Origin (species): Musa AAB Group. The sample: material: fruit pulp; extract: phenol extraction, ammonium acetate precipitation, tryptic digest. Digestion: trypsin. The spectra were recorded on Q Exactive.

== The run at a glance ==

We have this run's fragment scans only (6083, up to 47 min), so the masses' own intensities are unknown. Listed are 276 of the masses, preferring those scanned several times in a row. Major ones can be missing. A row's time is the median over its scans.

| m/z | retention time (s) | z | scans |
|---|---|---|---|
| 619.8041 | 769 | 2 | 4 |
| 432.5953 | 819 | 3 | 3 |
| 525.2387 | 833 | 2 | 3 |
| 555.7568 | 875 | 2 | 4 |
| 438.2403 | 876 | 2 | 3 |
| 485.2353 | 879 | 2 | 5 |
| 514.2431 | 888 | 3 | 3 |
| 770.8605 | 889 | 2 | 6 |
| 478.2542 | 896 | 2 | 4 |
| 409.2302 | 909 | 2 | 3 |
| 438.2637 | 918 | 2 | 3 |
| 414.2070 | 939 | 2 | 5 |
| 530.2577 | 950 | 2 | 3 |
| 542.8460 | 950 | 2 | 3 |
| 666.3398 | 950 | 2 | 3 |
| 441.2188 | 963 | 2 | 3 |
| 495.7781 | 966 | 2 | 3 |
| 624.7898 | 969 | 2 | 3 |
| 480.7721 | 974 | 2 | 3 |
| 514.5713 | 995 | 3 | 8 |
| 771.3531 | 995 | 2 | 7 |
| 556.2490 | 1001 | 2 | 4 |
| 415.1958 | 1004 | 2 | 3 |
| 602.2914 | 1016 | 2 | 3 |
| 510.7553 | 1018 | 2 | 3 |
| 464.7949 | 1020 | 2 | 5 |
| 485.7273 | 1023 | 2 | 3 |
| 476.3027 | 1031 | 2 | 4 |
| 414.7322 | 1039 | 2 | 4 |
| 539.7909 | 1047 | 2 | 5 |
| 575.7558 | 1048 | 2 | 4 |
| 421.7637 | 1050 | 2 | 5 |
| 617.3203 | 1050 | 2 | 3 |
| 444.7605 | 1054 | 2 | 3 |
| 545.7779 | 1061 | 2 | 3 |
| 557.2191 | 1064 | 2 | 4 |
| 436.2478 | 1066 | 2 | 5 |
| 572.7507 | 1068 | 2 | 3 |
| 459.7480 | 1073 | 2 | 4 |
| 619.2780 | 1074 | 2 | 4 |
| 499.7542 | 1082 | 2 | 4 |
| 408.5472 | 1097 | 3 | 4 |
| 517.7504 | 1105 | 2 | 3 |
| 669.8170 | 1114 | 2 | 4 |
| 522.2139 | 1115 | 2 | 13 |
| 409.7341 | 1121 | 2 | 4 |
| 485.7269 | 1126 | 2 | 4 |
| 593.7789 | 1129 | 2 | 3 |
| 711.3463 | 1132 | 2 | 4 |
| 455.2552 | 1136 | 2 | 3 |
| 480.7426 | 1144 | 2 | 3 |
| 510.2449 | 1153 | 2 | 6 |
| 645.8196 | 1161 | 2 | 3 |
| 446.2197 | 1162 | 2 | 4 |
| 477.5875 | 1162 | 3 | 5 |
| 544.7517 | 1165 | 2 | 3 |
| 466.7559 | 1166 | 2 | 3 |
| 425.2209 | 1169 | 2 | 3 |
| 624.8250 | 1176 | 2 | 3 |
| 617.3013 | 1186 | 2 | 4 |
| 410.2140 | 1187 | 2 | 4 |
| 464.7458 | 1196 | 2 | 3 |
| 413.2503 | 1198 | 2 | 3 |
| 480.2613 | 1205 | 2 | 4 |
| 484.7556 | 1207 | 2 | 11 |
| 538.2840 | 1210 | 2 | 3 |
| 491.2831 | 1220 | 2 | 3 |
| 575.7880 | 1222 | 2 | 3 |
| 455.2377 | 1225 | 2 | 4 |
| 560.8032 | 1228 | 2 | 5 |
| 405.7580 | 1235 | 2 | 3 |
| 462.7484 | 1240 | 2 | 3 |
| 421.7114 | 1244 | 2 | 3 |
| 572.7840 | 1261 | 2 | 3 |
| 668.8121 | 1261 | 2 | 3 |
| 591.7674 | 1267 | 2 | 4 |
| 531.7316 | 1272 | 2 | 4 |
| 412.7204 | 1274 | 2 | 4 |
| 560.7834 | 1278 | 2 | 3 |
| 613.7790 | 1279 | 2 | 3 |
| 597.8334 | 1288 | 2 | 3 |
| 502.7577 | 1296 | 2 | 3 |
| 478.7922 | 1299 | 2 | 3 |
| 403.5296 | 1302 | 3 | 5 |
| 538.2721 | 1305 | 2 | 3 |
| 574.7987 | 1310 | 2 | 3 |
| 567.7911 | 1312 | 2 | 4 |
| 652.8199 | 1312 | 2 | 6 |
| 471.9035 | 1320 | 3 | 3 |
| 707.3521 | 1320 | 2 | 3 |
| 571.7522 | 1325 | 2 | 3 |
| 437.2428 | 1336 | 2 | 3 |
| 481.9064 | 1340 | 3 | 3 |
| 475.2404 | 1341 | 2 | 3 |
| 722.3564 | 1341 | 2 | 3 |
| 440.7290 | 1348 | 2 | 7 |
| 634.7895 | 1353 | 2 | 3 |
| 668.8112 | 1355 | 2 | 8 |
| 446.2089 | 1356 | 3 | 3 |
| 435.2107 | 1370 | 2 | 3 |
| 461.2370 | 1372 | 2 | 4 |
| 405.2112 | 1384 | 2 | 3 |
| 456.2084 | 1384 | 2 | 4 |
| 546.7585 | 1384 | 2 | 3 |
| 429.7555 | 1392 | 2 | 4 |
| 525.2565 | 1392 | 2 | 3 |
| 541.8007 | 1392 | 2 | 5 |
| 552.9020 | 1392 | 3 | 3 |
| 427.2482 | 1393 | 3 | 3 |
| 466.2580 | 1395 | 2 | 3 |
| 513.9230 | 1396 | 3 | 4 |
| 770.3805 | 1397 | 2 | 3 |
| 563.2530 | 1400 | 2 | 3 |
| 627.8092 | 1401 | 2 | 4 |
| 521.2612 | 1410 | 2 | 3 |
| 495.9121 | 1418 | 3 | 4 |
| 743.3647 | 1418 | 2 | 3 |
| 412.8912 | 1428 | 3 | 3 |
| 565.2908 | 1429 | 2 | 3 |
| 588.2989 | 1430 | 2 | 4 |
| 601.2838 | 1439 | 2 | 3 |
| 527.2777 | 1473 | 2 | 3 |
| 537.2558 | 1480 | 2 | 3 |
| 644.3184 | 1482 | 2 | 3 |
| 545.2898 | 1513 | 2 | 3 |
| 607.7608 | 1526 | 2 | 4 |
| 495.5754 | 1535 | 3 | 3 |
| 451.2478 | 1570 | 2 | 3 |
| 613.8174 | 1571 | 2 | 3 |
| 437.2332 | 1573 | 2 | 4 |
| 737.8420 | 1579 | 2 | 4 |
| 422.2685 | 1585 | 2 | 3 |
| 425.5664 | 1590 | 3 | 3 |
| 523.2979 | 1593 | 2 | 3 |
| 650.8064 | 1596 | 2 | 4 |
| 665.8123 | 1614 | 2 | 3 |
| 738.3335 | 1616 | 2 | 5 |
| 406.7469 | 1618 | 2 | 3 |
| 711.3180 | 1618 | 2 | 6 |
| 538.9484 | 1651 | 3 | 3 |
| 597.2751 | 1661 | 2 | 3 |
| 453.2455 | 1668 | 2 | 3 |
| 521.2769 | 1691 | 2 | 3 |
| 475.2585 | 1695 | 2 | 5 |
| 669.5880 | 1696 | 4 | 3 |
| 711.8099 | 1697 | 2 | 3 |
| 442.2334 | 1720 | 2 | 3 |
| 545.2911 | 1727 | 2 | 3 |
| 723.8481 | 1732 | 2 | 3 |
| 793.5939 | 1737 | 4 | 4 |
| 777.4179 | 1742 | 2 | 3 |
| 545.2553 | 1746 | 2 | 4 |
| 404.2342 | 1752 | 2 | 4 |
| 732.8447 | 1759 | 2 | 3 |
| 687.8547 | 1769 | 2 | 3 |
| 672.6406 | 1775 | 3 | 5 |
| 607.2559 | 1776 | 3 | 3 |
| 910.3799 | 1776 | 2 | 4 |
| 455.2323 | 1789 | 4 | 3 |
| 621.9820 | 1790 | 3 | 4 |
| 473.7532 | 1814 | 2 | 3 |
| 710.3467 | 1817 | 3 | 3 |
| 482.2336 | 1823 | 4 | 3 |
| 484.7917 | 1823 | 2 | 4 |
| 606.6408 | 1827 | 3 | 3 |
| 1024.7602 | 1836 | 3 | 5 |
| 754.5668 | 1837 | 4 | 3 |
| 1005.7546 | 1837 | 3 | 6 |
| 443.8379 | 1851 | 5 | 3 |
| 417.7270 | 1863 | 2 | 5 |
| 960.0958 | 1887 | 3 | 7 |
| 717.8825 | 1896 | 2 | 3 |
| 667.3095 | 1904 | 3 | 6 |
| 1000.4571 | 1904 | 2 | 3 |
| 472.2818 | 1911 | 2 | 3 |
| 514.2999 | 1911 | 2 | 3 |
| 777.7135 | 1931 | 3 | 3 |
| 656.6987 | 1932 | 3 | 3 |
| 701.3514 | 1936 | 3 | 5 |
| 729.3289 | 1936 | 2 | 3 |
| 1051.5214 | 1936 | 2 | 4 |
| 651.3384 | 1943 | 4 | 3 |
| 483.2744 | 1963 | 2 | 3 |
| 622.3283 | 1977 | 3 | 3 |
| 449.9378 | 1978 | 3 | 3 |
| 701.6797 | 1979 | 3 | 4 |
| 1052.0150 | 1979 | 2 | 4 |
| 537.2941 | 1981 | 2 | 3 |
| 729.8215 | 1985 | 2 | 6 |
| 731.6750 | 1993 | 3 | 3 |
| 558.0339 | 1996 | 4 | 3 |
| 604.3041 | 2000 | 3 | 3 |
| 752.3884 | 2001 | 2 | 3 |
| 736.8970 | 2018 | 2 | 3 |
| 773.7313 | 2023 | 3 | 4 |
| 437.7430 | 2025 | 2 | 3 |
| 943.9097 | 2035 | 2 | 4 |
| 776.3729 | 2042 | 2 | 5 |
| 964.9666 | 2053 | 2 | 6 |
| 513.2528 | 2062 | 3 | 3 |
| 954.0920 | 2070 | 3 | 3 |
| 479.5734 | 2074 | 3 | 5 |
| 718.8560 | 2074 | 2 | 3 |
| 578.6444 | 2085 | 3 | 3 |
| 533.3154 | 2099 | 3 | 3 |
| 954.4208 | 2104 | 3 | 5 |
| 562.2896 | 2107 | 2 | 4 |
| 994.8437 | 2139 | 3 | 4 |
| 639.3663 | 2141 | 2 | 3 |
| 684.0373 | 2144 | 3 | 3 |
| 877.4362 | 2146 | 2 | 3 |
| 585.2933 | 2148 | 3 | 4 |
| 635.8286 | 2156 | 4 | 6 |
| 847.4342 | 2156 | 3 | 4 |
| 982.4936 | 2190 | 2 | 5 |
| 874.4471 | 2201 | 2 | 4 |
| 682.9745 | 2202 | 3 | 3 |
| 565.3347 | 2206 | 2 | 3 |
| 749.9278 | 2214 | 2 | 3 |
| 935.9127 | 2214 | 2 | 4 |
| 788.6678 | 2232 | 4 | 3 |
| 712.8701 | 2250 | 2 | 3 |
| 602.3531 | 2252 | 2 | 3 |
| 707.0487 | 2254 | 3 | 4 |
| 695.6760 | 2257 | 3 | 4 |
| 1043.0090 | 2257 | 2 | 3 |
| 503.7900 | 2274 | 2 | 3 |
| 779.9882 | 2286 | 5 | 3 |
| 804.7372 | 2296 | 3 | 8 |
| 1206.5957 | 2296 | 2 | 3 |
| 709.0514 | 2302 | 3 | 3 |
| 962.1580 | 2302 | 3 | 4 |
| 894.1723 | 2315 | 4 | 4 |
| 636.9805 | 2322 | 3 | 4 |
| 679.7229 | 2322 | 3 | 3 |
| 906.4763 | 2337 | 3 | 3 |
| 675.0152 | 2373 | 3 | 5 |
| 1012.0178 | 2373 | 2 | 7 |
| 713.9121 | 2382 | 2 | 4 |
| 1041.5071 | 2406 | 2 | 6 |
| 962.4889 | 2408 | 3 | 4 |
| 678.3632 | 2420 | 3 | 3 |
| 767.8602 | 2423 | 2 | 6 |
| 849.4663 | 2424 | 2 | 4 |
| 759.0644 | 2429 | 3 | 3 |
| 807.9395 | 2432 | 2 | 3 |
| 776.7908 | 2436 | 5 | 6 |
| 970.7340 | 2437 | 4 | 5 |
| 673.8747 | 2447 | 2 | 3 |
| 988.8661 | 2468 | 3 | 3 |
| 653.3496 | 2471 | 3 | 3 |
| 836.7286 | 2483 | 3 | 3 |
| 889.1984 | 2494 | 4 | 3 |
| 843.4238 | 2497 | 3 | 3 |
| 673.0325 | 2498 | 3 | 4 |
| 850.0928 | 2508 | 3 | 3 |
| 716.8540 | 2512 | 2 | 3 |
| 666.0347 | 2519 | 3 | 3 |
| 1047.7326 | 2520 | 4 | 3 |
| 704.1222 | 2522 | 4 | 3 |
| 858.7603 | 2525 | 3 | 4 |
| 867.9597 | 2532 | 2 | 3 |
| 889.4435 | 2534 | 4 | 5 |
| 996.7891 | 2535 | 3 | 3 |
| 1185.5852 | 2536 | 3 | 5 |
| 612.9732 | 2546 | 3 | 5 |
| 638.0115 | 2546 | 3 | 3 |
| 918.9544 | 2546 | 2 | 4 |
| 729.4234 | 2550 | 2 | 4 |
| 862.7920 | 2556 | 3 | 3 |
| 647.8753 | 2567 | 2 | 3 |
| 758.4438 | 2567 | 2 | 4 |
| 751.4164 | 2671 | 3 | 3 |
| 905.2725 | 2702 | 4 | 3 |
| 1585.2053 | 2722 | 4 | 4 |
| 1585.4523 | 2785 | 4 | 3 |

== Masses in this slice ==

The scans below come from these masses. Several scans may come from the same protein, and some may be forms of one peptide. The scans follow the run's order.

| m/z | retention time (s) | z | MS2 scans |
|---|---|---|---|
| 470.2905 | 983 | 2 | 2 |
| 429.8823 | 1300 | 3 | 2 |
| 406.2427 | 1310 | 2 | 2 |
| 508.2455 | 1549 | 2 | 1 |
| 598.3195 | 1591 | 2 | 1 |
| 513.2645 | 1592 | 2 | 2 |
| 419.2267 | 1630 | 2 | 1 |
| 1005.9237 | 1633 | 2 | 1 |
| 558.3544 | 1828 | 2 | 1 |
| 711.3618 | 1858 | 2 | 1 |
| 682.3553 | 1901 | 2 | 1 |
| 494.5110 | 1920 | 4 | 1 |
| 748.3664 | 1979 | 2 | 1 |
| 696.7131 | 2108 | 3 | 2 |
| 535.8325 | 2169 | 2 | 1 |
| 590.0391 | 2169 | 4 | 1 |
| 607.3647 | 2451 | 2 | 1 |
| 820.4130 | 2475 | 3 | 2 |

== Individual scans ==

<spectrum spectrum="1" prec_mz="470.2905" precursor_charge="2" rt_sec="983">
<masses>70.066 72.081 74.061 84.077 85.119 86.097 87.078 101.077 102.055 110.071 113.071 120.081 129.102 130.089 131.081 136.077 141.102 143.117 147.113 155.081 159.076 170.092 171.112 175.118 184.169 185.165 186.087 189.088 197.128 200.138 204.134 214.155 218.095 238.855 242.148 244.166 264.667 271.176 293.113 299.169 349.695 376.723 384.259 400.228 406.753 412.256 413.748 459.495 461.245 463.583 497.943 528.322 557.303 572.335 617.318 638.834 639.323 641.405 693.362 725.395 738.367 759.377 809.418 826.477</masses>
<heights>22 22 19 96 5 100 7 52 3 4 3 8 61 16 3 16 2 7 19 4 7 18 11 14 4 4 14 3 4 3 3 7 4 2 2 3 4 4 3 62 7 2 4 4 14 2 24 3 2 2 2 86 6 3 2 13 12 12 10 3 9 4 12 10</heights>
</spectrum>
Fragment ions:
147.113: y1 +K
528.322: y4 +PQR
264.667: y4++
641.405: y5 +I
826.477: y7 +GQ
413.748: y7++
171.112: b2 +IG
299.169: b3 +Q
412.256: b4 +I
129.102: y1-H2O
376.723: y6-NH3++
143.117: a2
271.176: a3
384.259: a4
186.087: int(GQ)
214.155: int(QI-CO)
242.148: int(QI)
70.066: imm P
86.097: imm L/I
Call: IGQIPQRK
Reliability: probable
Could also be: -
Protein: (wild Malaysian banana) hypothetical protein (GSMUA_99000.1, A0A8D7EWN5, Musa acuminata)

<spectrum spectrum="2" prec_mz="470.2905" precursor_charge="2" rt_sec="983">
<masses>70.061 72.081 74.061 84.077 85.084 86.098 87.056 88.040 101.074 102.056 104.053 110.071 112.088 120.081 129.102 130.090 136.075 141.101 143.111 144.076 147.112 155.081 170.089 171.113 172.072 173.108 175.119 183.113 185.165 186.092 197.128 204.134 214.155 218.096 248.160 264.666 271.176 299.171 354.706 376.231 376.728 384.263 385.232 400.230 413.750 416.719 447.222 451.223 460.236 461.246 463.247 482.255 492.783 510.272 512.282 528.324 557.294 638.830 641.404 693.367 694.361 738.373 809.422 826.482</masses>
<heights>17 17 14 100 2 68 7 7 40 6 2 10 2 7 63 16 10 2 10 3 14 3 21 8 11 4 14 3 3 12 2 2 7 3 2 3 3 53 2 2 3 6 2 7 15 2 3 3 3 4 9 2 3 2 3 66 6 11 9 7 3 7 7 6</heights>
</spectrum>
Same precursor as scan 1 and at about the same time. The peaks in common include scan 1's b2, b3, y1, y4, y4++, y5, y7 and y7++.
Fragment ions:
147.112: y1 +K
528.324: y4 +PQR
264.666: y4++
641.404: y5 +I
385.232: y6++ +Q
826.482: y7 +G
413.750: y7++
171.113: b2 +IG
299.171: b3 +Q
129.102: y1-H2O
376.728: y6-NH3++
271.176: a3
86.098: imm L/I
112.088: imm R-NH3
Call: IGQIPQRK
Reliability: probable
Could also be: -
Protein: (wild Malaysian banana) hypothetical protein (GSMUA_99000.1, A0A8D7EWN5, Musa acuminata)

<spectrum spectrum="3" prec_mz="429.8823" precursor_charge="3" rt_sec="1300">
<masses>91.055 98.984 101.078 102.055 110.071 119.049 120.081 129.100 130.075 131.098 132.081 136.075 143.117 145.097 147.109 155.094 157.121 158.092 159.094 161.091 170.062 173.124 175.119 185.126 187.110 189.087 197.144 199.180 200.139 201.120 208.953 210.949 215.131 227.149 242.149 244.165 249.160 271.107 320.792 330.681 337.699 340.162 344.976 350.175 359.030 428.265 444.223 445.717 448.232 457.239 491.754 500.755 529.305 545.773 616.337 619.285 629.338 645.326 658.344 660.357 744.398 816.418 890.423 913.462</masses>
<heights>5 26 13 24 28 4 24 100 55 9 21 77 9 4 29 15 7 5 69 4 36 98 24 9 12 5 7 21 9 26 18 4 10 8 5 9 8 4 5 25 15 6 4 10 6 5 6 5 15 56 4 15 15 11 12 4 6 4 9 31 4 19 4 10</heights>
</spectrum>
Fragment ions:
244.165: y2 +PK
529.305: y4 +ER
658.344: y5 +E
816.418: y7 +GT
913.462: y8 +P
457.239: y8++
500.755: y9++ +S
129.100: y1-H2O
448.232: y8-H2O++
491.754: y9-H2O++
102.055: imm E
159.094: imm W
Call: WTSPGTEERPK
Reliability: confident
Could also be: -
Protein: Uncharacterized protein (A0A804JR68, Musa acuminata)

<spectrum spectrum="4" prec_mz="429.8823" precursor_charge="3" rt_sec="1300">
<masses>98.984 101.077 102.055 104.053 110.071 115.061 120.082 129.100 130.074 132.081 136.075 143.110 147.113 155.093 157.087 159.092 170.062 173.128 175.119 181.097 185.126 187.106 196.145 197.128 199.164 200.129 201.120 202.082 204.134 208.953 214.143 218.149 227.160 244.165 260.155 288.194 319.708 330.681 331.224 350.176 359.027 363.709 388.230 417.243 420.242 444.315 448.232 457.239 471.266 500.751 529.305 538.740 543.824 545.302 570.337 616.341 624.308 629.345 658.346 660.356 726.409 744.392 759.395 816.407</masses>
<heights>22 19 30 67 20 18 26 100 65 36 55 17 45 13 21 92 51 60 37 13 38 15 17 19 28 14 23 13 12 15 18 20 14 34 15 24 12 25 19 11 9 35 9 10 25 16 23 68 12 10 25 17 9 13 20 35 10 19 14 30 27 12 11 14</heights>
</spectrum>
The same precursor as scan 3 and at about the same time. Shared peaks include that scan's y2, y4, y5, y7, y8++ and y9++.
Fragment ions:
147.113: y1 +K
244.165: y2 +P
529.305: y4 +ER
658.346: y5 +E
759.395: y6 +T
816.407: y7 +G
457.239: y8++ +P
500.751: y9++ +S
129.100: y1-H2O
448.232: y8-H2O++
102.055: imm E
159.092: imm W
Call: WTSPGTEERPK
Reliability: confident
Could also be: -
Protein: Uncharacterized protein (A0A804JR68, Musa acuminata)

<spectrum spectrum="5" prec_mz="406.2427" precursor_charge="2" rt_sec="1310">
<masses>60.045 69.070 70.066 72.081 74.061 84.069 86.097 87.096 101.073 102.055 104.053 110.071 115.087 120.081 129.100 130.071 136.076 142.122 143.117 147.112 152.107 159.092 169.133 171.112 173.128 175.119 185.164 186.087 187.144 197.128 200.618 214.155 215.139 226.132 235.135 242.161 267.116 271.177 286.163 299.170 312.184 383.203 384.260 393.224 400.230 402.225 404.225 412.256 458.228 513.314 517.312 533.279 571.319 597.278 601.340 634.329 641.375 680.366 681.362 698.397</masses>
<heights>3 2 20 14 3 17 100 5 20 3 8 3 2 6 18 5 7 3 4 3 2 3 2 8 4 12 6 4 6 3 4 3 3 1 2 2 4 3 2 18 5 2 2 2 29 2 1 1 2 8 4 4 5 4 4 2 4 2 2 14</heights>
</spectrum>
Compared with scan 1, the neutral mass is about 128.10 Da lighter. Shared peaks include that scan's b2, b3 and b4. Shifted by that mass: scan 1's y4 to 400.230 (y3 here), y5 to 513.314 (y4 here), y7 to 698.397 (y6 here).
Fragment ions:
175.119: y1 +R
400.230: y3 +PQ
513.314: y4 +I
641.375: y5 +Q
698.397: y6 +G
171.112: b2 +IG
299.170: b3 +Q
412.256: b4 +I
383.203: y3-NH3
681.362: y6-NH3
143.117: a2
271.177: a3
384.260: a4
186.087: int(GQ)
70.066: imm P
86.097: imm L/I
Call: IGQIPQR
Reliability: confident
Could also be: -
Protein: (wild Malaysian banana) hypothetical protein (GSMUA_99000.1, A0A8D7EWN5, Musa acuminata)

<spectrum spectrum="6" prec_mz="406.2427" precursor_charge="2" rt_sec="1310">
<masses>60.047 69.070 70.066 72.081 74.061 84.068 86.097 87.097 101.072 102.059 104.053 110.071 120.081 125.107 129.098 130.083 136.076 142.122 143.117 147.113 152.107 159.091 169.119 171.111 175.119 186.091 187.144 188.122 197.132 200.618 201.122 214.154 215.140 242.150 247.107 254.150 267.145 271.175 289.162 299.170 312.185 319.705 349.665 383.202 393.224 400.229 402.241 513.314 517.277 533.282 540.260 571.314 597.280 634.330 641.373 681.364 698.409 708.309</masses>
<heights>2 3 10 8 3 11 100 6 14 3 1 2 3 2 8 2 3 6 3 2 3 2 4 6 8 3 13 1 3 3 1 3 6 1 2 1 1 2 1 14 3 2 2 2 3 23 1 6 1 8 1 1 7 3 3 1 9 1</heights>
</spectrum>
Same precursor as scan 5 and at about the same time. Recurring here: that scan's b2, b3, y1, y3, y4 and y5.
Fragment ions:
175.119: y1 +R
400.229: y3 +PQ
513.314: y4 +I
641.373: y5 +Q
171.111: b2 +IG
299.170: b3 +Q
383.202: y3-NH3
681.364: y6-NH3
143.117: a2
271.175: a3
214.154: int(QI-CO)
242.150: int(QI)
70.066: imm P
86.097: imm L/I
101.072: imm Q
Call: IGQIPQR
Reliability: probable
Could also be: -
Protein: (wild Malaysian banana) hypothetical protein (GSMUA_99000.1, A0A8D7EWN5, Musa acuminata)

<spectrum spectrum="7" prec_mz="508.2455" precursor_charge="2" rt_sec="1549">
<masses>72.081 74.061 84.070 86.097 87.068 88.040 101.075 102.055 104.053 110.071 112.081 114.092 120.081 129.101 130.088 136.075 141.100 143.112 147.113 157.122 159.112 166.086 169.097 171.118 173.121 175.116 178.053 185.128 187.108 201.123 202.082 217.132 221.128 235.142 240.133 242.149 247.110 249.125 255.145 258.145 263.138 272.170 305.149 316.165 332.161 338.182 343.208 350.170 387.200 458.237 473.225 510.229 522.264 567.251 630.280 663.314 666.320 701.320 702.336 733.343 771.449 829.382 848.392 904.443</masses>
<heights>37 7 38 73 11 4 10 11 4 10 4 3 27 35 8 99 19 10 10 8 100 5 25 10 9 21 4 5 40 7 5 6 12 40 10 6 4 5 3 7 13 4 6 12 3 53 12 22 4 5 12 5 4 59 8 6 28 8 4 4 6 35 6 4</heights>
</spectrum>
Fragment ions:
175.116: y1 +R
338.182: y2 +Y
510.229: y4 +GD
567.251: y5 +G
666.320: y6 +V
829.382: y7 +Y
187.108: b2 +SV
350.170: b3 +Y
169.097: b2-H2O
332.161: b3-H2O
159.112: a2
235.142: int(VY-CO)
263.138: int(VY)
72.081: imm V
88.040: imm D
136.075: imm Y
Call: SVYVGGDYR
Reliability: confident
Could also be: -
Protein: (wild Malaysian banana) hypothetical protein (GSMUA_218680.1, A0A8D6ZP42, Musa acuminata)

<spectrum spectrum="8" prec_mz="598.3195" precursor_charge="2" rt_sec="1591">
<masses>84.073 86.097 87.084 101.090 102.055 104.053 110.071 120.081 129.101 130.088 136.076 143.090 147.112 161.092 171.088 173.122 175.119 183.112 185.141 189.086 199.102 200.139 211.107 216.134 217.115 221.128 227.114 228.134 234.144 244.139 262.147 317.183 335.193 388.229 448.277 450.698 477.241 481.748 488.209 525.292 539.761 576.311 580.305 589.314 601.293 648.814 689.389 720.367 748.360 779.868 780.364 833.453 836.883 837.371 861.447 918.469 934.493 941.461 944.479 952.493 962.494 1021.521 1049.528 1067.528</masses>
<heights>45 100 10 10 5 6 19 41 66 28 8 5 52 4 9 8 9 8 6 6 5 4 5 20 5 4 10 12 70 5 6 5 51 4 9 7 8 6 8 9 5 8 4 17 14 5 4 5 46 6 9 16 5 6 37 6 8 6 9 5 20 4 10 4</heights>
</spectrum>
Fragment ions:
147.112: y1 +K
234.144: y2 +S
335.193: y3 +T
448.277: y4 +I
952.493: y8
244.139: b2 +SR
488.209: b4 +DE
601.293: b5 +L
748.360: b6 +F
861.447: b7 +I
962.494: b8 +T
481.748: b8++
1049.528: b9 +S
129.101: y1-H2O
130.088: y1-NH3
216.134: y2-H2O
217.115: y2-NH3
317.183: y3-H2O
934.493: y8-H2O
227.114: b2-NH3
944.479: b8-H2O
720.367: a6
833.453: a7
589.314: precursor-H2O++
161.092: int(TS-CO)
189.086: int(TS)
86.097: imm L/I
102.055: imm E
120.081: imm F
Call: SRDELFITSK
Reliability: confident
Could also be: -
Protein: (wild Malaysian banana) hypothetical protein (GSMUA_99000.1, A0A8D7EWN5, Musa acuminata)

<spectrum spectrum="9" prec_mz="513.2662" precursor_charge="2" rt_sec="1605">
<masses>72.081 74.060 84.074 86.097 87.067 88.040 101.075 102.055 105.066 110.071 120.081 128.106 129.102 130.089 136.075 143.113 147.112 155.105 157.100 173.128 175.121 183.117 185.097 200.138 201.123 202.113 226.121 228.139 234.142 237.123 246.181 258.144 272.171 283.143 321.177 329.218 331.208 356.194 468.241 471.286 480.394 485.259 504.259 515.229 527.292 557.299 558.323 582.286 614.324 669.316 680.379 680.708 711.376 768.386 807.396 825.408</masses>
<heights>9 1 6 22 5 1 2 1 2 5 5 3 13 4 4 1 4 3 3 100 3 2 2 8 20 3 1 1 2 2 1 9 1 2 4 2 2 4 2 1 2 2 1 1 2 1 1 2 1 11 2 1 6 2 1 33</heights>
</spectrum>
Fragment ions:
147.112: y1 +K
234.142: y2 +S
321.177: y3 +S
468.241: y4 +F
582.286: y5 +N
669.316: y6 +S
768.386: y7 +V
825.408: y8 +G
201.123: b2 +SI
258.144: b3 +G
129.102: y1-H2O
807.396: y8-H2O
173.128: a2
504.259: precursor-H2O++
72.081: imm V
86.097: imm L/I
120.081: imm F
Call: SIGVSNFSSK
Reliability: confident
Could also be: -
Protein: (wild Malaysian banana) hypothetical protein (GSMUA_99000.1, A0A8D7EWN5, Musa acuminata)

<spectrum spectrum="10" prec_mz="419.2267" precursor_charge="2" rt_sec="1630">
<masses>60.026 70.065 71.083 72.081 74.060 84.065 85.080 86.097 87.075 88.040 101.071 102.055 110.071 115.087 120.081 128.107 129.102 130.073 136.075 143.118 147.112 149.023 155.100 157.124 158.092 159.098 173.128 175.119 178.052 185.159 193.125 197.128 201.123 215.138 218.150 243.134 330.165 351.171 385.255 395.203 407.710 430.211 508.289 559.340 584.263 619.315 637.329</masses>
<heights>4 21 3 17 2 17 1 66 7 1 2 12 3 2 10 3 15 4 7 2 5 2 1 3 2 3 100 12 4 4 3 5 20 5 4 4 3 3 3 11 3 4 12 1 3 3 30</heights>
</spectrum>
Fragment ions:
175.119: y1 +R
395.203: y3 +GY
508.289: y4 +L
637.329: y5 +E
201.123: b2 +SI
330.165: b3 +E
158.092: y1-NH3
619.315: y5-H2O
173.128: a2
215.138: int(IE-CO)
243.134: int(IE)
86.097: imm L/I
102.055: imm E
136.075: imm Y
Call: SIELGYR
Reliability: probable
Could also be: -
Protein: (wild Malaysian banana) hypothetical protein (GSMUA_99000.1, A0A8D7EWN5, Musa acuminata)

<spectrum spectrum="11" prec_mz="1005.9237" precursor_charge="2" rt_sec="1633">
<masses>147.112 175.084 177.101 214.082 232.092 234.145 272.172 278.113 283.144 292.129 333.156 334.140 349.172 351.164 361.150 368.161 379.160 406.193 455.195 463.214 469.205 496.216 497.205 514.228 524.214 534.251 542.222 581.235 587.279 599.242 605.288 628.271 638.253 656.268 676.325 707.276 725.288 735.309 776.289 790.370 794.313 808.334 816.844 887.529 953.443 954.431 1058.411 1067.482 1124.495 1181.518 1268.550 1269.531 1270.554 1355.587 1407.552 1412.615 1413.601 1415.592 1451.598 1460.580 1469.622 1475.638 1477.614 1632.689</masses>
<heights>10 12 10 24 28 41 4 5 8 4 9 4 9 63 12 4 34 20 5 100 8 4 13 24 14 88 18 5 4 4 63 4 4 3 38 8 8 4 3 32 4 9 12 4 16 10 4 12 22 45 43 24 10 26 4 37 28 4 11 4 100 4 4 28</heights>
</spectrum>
Fragment ions: no assignments
Call: unassigned

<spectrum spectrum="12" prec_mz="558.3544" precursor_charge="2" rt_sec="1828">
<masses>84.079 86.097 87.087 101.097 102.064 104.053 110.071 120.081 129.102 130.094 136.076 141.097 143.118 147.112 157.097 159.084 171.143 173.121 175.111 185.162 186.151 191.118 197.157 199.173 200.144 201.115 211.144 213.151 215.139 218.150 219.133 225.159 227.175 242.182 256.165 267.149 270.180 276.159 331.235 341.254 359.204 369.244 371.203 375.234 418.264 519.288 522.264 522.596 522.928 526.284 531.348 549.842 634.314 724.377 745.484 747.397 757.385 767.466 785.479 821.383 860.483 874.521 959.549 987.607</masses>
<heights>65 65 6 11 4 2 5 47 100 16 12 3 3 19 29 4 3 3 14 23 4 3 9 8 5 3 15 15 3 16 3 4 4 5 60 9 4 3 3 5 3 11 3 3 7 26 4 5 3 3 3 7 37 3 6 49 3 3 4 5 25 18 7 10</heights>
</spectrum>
Fragment ions:
147.112: y1 +K
218.150: y2 +A
331.235: y3 +I
418.264: y4 +S
531.348: y5 +L
745.484: y7 +TL
874.521: y8 +E
987.607: y9 +L
242.182: b2 +KL
785.479: b7
129.102: y1-H2O
225.159: b2-NH3
767.466: b7-H2O
549.842: precursor-NH3++
86.097: imm L/I
Call: KLETLLSIAK
Reliability: confident
Could also be: -
Protein: (wild Malaysian banana) hypothetical protein (GSMUA_99000.1, A0A8D7EWN5, Musa acuminata)

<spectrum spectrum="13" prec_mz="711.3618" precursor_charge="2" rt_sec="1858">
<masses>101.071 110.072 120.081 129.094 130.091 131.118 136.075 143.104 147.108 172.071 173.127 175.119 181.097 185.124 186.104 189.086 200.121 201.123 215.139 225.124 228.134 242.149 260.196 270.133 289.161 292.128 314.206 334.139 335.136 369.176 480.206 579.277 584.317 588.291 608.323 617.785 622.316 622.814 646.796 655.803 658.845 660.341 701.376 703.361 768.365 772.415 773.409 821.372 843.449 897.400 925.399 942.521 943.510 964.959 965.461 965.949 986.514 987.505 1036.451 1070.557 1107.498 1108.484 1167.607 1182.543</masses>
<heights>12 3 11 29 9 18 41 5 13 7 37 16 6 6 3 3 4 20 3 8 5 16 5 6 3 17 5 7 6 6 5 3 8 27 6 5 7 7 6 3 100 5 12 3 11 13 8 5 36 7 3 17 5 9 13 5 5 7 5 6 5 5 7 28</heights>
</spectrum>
Fragment ions:
175.119: y1 +R
588.291: y5
701.376: y6 +L
772.415: y7 +A
843.449: y8 +A
942.521: y9 +V
189.086: b2 +ST
480.206: b4 +YQ
579.277: b5 +V
658.845: y12-H2O++
334.139: b3-H2O
242.149: int(VAA)
101.071: imm Q
136.075: imm Y
Call: STYQVAALPMNAR
Reliability: confident
Could also be: -
Protein: (wild Malaysian banana) hypothetical protein (GSMUA_244110.1, A0A804KNK3, Musa acuminata)

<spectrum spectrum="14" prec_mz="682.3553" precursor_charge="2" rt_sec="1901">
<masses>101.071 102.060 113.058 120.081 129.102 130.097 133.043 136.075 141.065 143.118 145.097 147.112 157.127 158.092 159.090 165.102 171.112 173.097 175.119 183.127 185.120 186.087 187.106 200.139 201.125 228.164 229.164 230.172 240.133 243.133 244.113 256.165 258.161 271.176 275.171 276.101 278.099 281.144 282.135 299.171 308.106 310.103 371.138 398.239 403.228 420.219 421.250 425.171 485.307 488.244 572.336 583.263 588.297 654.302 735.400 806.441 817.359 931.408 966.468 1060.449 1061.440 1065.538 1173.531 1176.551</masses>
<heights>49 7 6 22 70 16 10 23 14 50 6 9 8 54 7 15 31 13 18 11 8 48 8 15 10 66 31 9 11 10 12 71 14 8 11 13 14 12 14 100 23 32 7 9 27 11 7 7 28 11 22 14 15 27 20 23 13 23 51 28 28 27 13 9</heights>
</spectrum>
Fragment ions:
147.112: y1 +K
275.171: y3 +GA
485.307: y5 +PL
572.336: y6 +S
735.400: y7 +Y
806.441: y8 +A
966.468: y9 +C[+57.0215]
1065.538: y10 +V
171.112: b2 +GI
299.171: b3 +Q
398.239: b4 +V
129.102: y1-H2O
200.139: y2-H2O
201.125: y2-NH3
588.297: y11-H2O++
143.118: a2
271.176: a3
101.071: imm Q
133.043: imm C(cam)
136.075: imm Y
Call: GIQVC[+57.0215]AYSPLGAK
Reliability: confident
Could also be: -
Protein: (wild Malaysian banana) hypothetical protein (GSMUA_99000.1, A0A8D7EWN5, Musa acuminata)

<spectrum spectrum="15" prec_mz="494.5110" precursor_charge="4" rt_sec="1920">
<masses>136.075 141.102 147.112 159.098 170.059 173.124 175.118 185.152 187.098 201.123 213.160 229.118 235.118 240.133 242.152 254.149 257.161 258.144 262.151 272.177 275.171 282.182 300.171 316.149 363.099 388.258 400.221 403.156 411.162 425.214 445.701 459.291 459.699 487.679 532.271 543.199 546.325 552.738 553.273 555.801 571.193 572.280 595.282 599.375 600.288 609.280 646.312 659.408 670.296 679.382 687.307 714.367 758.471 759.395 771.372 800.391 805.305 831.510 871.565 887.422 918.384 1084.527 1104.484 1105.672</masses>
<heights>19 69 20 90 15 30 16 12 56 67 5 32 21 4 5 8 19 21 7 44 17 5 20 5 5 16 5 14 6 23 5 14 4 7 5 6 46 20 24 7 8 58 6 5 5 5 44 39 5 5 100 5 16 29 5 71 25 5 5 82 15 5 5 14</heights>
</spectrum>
Fragment ions:
147.112: y1 +K
275.171: y2 +Q
388.258: y3 +L
459.291: y4 +A
546.325: y5 +S
659.408: y6 +L
758.471: y7 +V
871.565: y8 +L
1105.672: y10 +PH
300.171: b2 +LW
552.738: b9++
609.280: b10++ +L
257.161: y2-H2O
258.144: y2-NH3
272.177: a2
363.099: int(C[+57.0215]SD)
400.221: int(SALQ)
411.162: int(SDAH)
Call: LWC[+57.0215]SDAHPHLVLSALQK
Reliability: confident
Could also be: -
Protein: a variant or close relative of (wild Malaysian banana) hypothetical protein (GSMUA_99000.1, A0A8D7EWN5, Musa acuminata)

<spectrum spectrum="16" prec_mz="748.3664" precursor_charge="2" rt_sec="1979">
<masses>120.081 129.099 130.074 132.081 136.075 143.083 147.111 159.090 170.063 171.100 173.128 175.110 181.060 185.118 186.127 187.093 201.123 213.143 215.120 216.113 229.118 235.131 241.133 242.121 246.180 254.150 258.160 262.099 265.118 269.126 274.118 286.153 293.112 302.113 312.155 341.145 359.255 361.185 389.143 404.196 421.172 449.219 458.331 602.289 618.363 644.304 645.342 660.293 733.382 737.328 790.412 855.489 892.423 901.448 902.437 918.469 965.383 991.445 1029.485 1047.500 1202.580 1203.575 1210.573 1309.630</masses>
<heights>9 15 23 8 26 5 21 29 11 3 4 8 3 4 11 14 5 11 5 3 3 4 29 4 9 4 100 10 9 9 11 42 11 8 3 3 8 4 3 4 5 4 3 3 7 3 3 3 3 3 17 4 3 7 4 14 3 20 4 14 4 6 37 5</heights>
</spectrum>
Fragment ions:
147.111: y1 +K
246.180: y2 +V
458.331: y4 +VL
618.363: y5 +C[+57.0215]
733.382: y6 +D
790.412: y7 +G
918.469: y8 +Q
1047.500: y9 +E
1210.573: y10 +Y
1309.630: y11 +V
286.153: b2 +WV
449.219: b3 +Y
901.448: y8-NH3
1029.485: y9-H2O
258.160: a2
265.118: int(YE-CO)
293.112: int(YE)
421.172: int(YEQ)
136.075: imm Y
159.090: imm W
Call: WVYEQGDC[+57.0215]VLVK
Reliability: confident
Could also be: -
Protein: (wild Malaysian banana) hypothetical protein (GSMUA_99000.1, A0A8D7EWN5, Musa acuminata)

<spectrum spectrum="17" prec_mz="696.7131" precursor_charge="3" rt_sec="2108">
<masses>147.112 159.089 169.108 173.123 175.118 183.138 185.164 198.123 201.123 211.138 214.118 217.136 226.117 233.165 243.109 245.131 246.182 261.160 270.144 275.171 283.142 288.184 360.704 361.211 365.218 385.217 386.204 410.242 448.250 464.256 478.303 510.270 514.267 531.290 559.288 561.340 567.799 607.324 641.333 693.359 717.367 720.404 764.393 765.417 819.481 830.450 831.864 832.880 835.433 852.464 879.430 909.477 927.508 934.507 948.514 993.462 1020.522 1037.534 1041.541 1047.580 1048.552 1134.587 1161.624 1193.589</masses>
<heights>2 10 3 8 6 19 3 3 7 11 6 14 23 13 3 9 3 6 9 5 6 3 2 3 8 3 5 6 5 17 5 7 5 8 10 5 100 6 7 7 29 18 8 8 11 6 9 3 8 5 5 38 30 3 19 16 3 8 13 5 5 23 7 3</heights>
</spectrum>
Fragment ions:
147.112: y1 +K
275.171: y2 +Q
531.290: y4 +QQ
717.367: y5 +W
830.450: y6 +L
927.508: y7 +P
464.256: y7++
1041.541: y8 +N
478.303: b5
720.404: b7 +NQ
948.514: b9 +VE
1047.580: b10 +V
1161.624: b11 +N
385.217: y3-H2O
386.204: y3-NH3
514.267: y4-NH3
365.218: int(PPAV)
510.270: int(PAVNQ)
159.089: imm W
Call: IPPAVNQVEVNPLWQQQK
Reliability: confident
Could also be: -
Protein: (wild Malaysian banana) hypothetical protein (GSMUA_99000.1, A0A8D7EWN5, Musa acuminata)

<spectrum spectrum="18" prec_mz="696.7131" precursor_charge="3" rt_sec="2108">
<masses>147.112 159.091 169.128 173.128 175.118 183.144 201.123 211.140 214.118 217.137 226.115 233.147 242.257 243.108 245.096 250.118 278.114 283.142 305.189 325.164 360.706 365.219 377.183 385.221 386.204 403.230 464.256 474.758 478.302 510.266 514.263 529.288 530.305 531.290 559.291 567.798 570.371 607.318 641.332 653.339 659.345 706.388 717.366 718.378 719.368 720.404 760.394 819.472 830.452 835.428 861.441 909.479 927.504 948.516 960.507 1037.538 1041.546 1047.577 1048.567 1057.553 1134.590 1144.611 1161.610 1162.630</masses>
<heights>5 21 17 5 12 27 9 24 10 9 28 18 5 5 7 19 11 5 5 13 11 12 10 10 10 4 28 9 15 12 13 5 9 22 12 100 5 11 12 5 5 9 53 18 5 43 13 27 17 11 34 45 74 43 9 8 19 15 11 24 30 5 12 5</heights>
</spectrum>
The same precursor as scan 17 and at about the same time. The peaks in common include that scan's b10, y1, y4, y5, y6, y7, y7++ and y8.
Fragment ions:
147.112: y1 +K
403.230: y3 +QQ
531.290: y4 +Q
717.366: y5 +W
830.452: y6 +L
927.504: y7 +P
464.256: y7++
1041.546: y8 +N
478.302: b5
720.404: b7 +NQ
819.472: b8 +V
948.516: b9 +E
1047.577: b10 +V
385.221: y3-H2O
386.204: y3-NH3
514.263: y4-NH3
365.219: int(PPAV)
510.266: int(PAVNQ)
607.318: int(PPAVNQ)
653.339: int(PLWQQ)
159.091: imm W
Call: IPPAVNQVEVNPLWQQQK
Reliability: confident
Could also be: -
Protein: (wild Malaysian banana) hypothetical protein (GSMUA_99000.1, A0A8D7EWN5, Musa acuminata)

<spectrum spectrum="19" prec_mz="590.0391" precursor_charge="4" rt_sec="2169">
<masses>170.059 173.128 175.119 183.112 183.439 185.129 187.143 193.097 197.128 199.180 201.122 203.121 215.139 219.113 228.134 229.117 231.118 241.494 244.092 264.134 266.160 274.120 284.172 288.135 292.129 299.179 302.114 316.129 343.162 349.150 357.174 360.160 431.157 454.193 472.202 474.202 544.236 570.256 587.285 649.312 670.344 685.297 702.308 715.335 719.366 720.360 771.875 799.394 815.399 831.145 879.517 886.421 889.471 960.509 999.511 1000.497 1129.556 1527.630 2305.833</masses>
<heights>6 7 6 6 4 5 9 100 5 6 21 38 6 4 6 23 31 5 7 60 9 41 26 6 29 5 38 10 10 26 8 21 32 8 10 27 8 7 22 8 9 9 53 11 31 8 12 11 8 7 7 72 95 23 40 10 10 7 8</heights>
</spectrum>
Fragment ions:
284.172: y2 +HK
670.344: y5 +EEK
799.394: y6 +E
886.421: y7 +S
999.511: y8 +L
715.335: y11++ +DWE
771.875: y12++ +L
231.118: b2 +MV
360.160: b3 +E
474.202: b4 +N
587.285: b5 +L
702.308: b6 +D
815.399: b7 +I
266.160: y2-H2O
649.312: y10-NH3++
570.256: b5-NH3
203.121: a2
343.162: int(VEN)
431.157: int(DWE)
472.202: int(ENLD)
544.236: int(LDWE)
Call: MVENLDILDWELSEEEKHK
Reliability: confident
Could also be: -
Protein: (wild Malaysian banana) hypothetical protein (GSMUA_99000.1, A0A8D7EWN5, Musa acuminata)

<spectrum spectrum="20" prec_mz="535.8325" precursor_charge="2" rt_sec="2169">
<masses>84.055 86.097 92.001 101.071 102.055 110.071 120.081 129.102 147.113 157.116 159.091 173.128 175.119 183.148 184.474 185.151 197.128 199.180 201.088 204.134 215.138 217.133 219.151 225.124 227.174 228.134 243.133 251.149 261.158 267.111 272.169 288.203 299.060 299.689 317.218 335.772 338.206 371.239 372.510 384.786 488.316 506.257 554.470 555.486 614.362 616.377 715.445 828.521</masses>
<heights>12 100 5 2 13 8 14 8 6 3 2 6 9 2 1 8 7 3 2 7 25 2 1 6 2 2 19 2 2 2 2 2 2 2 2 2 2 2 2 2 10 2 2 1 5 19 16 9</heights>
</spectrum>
Fragment ions:
175.119: y1 +R
288.203: y2 +L
488.316: y4 +SL
616.377: y5 +Q
715.445: y6 +V
828.521: y7 +I
243.133: b2 +EL
299.689: y5-H2O++
225.124: b2-H2O
338.206: b3-H2O
102.055: a1
215.138: a2
199.180: int(LI-CO)
227.174: int(LI)
228.134: int(VQ)
86.097: imm L/I
101.071: imm Q
Call: ELIVQSLLR
Reliability: confident
Could also be: -
Protein: (wild Malaysian banana) hypothetical protein (GSMUA_106310.1, A0A8D7F4P5, Musa acuminata)

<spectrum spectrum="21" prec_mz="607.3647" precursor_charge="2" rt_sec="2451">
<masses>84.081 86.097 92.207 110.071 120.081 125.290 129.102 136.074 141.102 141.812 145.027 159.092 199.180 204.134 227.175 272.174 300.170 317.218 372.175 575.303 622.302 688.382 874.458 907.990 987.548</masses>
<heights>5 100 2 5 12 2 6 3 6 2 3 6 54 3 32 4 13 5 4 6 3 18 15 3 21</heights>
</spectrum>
Fragment ions: no assignments
Call: unknown

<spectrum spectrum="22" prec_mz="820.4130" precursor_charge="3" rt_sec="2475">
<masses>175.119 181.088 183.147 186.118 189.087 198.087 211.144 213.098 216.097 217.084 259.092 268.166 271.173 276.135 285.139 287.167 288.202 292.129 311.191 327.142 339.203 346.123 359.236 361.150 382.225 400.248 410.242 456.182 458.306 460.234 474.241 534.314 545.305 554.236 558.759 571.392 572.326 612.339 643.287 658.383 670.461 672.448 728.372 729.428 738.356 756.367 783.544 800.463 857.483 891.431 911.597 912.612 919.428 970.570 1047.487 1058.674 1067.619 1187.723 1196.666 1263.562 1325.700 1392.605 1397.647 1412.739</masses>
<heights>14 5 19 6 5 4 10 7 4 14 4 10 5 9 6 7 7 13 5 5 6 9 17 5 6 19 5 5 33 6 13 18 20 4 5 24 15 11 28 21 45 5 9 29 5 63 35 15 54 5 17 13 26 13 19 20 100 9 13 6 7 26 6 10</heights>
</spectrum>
Fragment ions:
175.119: y1 +R
288.202: y2 +L
359.236: y3 +A
545.305: y5 +AD
658.383: y6 +I
729.428: y7 +A
800.463: y8 +A
857.483: y9 +G
970.570: y10 +L
1067.619: y11 +P
534.314: y11++
1196.666: y12 +E
1325.700: y13 +E
1412.739: y14 +S
285.139: b2 +HF
643.287: b6
756.367: b7 +L
919.428: b8 +Y
1047.487: b9 +Q
1263.562: b11 +SE
1392.605: b12 +E
271.173: y2-NH3
554.236: b5-H2O
738.356: b7-H2O
558.759: b10-H2O++
728.372: a7
891.431: a8
198.087: int(QS-H2O)
211.144: int(PL)
216.097: int(QS)
259.092: int(EE)
268.166: int(PLG)
292.129: int(YQ)
339.203: int(PLGA)
346.123: int(SEE)
410.242: int(PLGAA)
Call: HFDTAALYQSEEPLGAAIADALR
Reliability: possible
Could also be: HFDTAAIYQSEEPLGAAIADALR - possible
I/L variants: identical fragment masses.
Protein: (wild Malaysian banana) hypothetical protein (GSMUA_99000.1, A0A8D7EWN5, Musa acuminata)
Further peaks fit a co-eluting peptide: TGKLPDPASTDNAEFQIVLGIIR/3 at m/z 819.11, with y4 458.306, y5 571.392, b6 612.339, y6 670.461, y7 783.544, y8 911.597, y9 1058.674, b14 1397.647

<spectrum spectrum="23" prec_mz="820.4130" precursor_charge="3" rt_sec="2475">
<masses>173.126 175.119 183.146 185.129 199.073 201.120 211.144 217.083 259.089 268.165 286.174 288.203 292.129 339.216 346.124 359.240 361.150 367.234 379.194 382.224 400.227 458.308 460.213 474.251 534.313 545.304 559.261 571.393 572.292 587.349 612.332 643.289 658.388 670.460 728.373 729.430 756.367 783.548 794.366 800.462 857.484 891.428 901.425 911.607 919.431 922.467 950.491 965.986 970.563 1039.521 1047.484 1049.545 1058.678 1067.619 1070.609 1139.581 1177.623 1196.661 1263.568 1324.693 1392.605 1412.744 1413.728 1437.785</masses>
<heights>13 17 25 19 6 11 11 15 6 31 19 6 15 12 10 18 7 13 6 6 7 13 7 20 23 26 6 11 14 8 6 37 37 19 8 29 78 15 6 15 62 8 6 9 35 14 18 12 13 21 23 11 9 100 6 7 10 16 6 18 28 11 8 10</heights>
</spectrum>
Fragment ions:
175.119: y1 +R
288.203: y2 +L
359.240: y3 +A
545.304: y5 +AD
658.388: y6 +I
729.430: y7 +A
800.462: y8 +A
857.484: y9 +G
970.563: y10 +L
1067.619: y11 +P
534.313: y11++
1196.661: y12 +E
1412.744: y14 +SE
643.289: b6
756.367: b7 +L
919.431: b8 +Y
1047.484: b9 +Q
1263.568: b11 +SE
1392.605: b12 +E
901.425: b17++
728.373: a7
185.129: int(AL)
199.073: int(DT-H2O)
211.144: int(PL)
217.083: int(DT)
268.165: int(PLG)
292.129: int(YQ)
346.124: int(SEE)
Call: HFDTAALYQSEEPLGAAIADALR
Reliability: possible
Could also be: HFDTAAIYQSEEPLGAAIADALR - possible
I/L variants: identical fragment masses.
Protein: (wild Malaysian banana) hypothetical protein (GSMUA_99000.1, A0A8D7EWN5, Musa acuminata)
Further peaks fit a co-eluting peptide: TGKLPDPASTDNAEFQIVLGIIR/3 at m/z 819.11, with y4 458.308, y5 571.393, b6 612.332, y6 670.460, y7 783.548, y8 911.607, y9 1058.678

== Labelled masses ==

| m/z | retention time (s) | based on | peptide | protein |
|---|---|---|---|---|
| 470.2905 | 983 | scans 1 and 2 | IGQIPQRK | (wild Malaysian banana) hypothetical protein (A0A8D7EWN5) |
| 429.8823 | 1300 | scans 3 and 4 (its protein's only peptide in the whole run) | WTSPGTEERPK | Uncharacterized protein (A0A804JR68) (rests on one peptide) |
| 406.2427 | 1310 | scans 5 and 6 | IGQIPQR | (wild Malaysian banana) hypothetical protein (A0A8D7EWN5) |
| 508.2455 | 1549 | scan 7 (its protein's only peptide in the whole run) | SVYVGGDYR | (wild Malaysian banana) hypothetical protein (A0A8D6ZP42) (rests on one peptide) |
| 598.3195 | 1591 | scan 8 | SRDELFITSK | (wild Malaysian banana) hypothetical protein (A0A8D7EWN5) |
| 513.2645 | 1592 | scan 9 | SIGVSNFSSK | (wild Malaysian banana) hypothetical protein (A0A8D7EWN5) |
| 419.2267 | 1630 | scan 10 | SIELGYR | (wild Malaysian banana) hypothetical protein (A0A8D7EWN5) |
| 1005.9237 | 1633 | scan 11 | unknown | - |
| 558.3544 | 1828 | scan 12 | KLETLLSIAK | (wild Malaysian banana) hypothetical protein (A0A8D7EWN5) |
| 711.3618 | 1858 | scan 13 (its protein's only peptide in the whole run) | STYQVAALPMNAR | (wild Malaysian banana) hypothetical protein (A0A804KNK3) (rests on one peptide) |
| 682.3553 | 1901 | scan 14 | GIQVC[+57.0215]AYSPLGAK | (wild Malaysian banana) hypothetical protein (A0A8D7EWN5) |
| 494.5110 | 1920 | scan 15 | LWC[+57.0215]SDAHPHLVLSALQK | a variant or close relative of (wild Malaysian banana) hypothetical protein (A0A8D7EWN5) |
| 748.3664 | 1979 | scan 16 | WVYEQGDC[+57.0215]VLVK | (wild Malaysian banana) hypothetical protein (A0A8D7EWN5) |
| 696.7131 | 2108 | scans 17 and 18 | IPPAVNQVEVNPLWQQQK | (wild Malaysian banana) hypothetical protein (A0A8D7EWN5) |
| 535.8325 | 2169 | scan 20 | ELIVQSLLR | (wild Malaysian banana) hypothetical protein (A0A8D7F4P5) |
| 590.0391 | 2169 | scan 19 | MVENLDILDWELSEEEKHK | (wild Malaysian banana) hypothetical protein (A0A8D7EWN5) |
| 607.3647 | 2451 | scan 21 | unknown | - |
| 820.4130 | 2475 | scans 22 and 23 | HFDTAALYQSEEPLGAAIADALR (I or L uncertain) | (wild Malaysian banana) hypothetical protein (A0A8D7EWN5) |

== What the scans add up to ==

- Scans 1, 2, 5, 6, 8, 9, 10, 12, 14, 15, 16, 17, 18, 19, 22 and 23: 12 peptides of (wild Malaysian banana) hypothetical protein (GSMUA_99000.1, A0A8D7EWN5, Musa acuminata) or of its close relatives.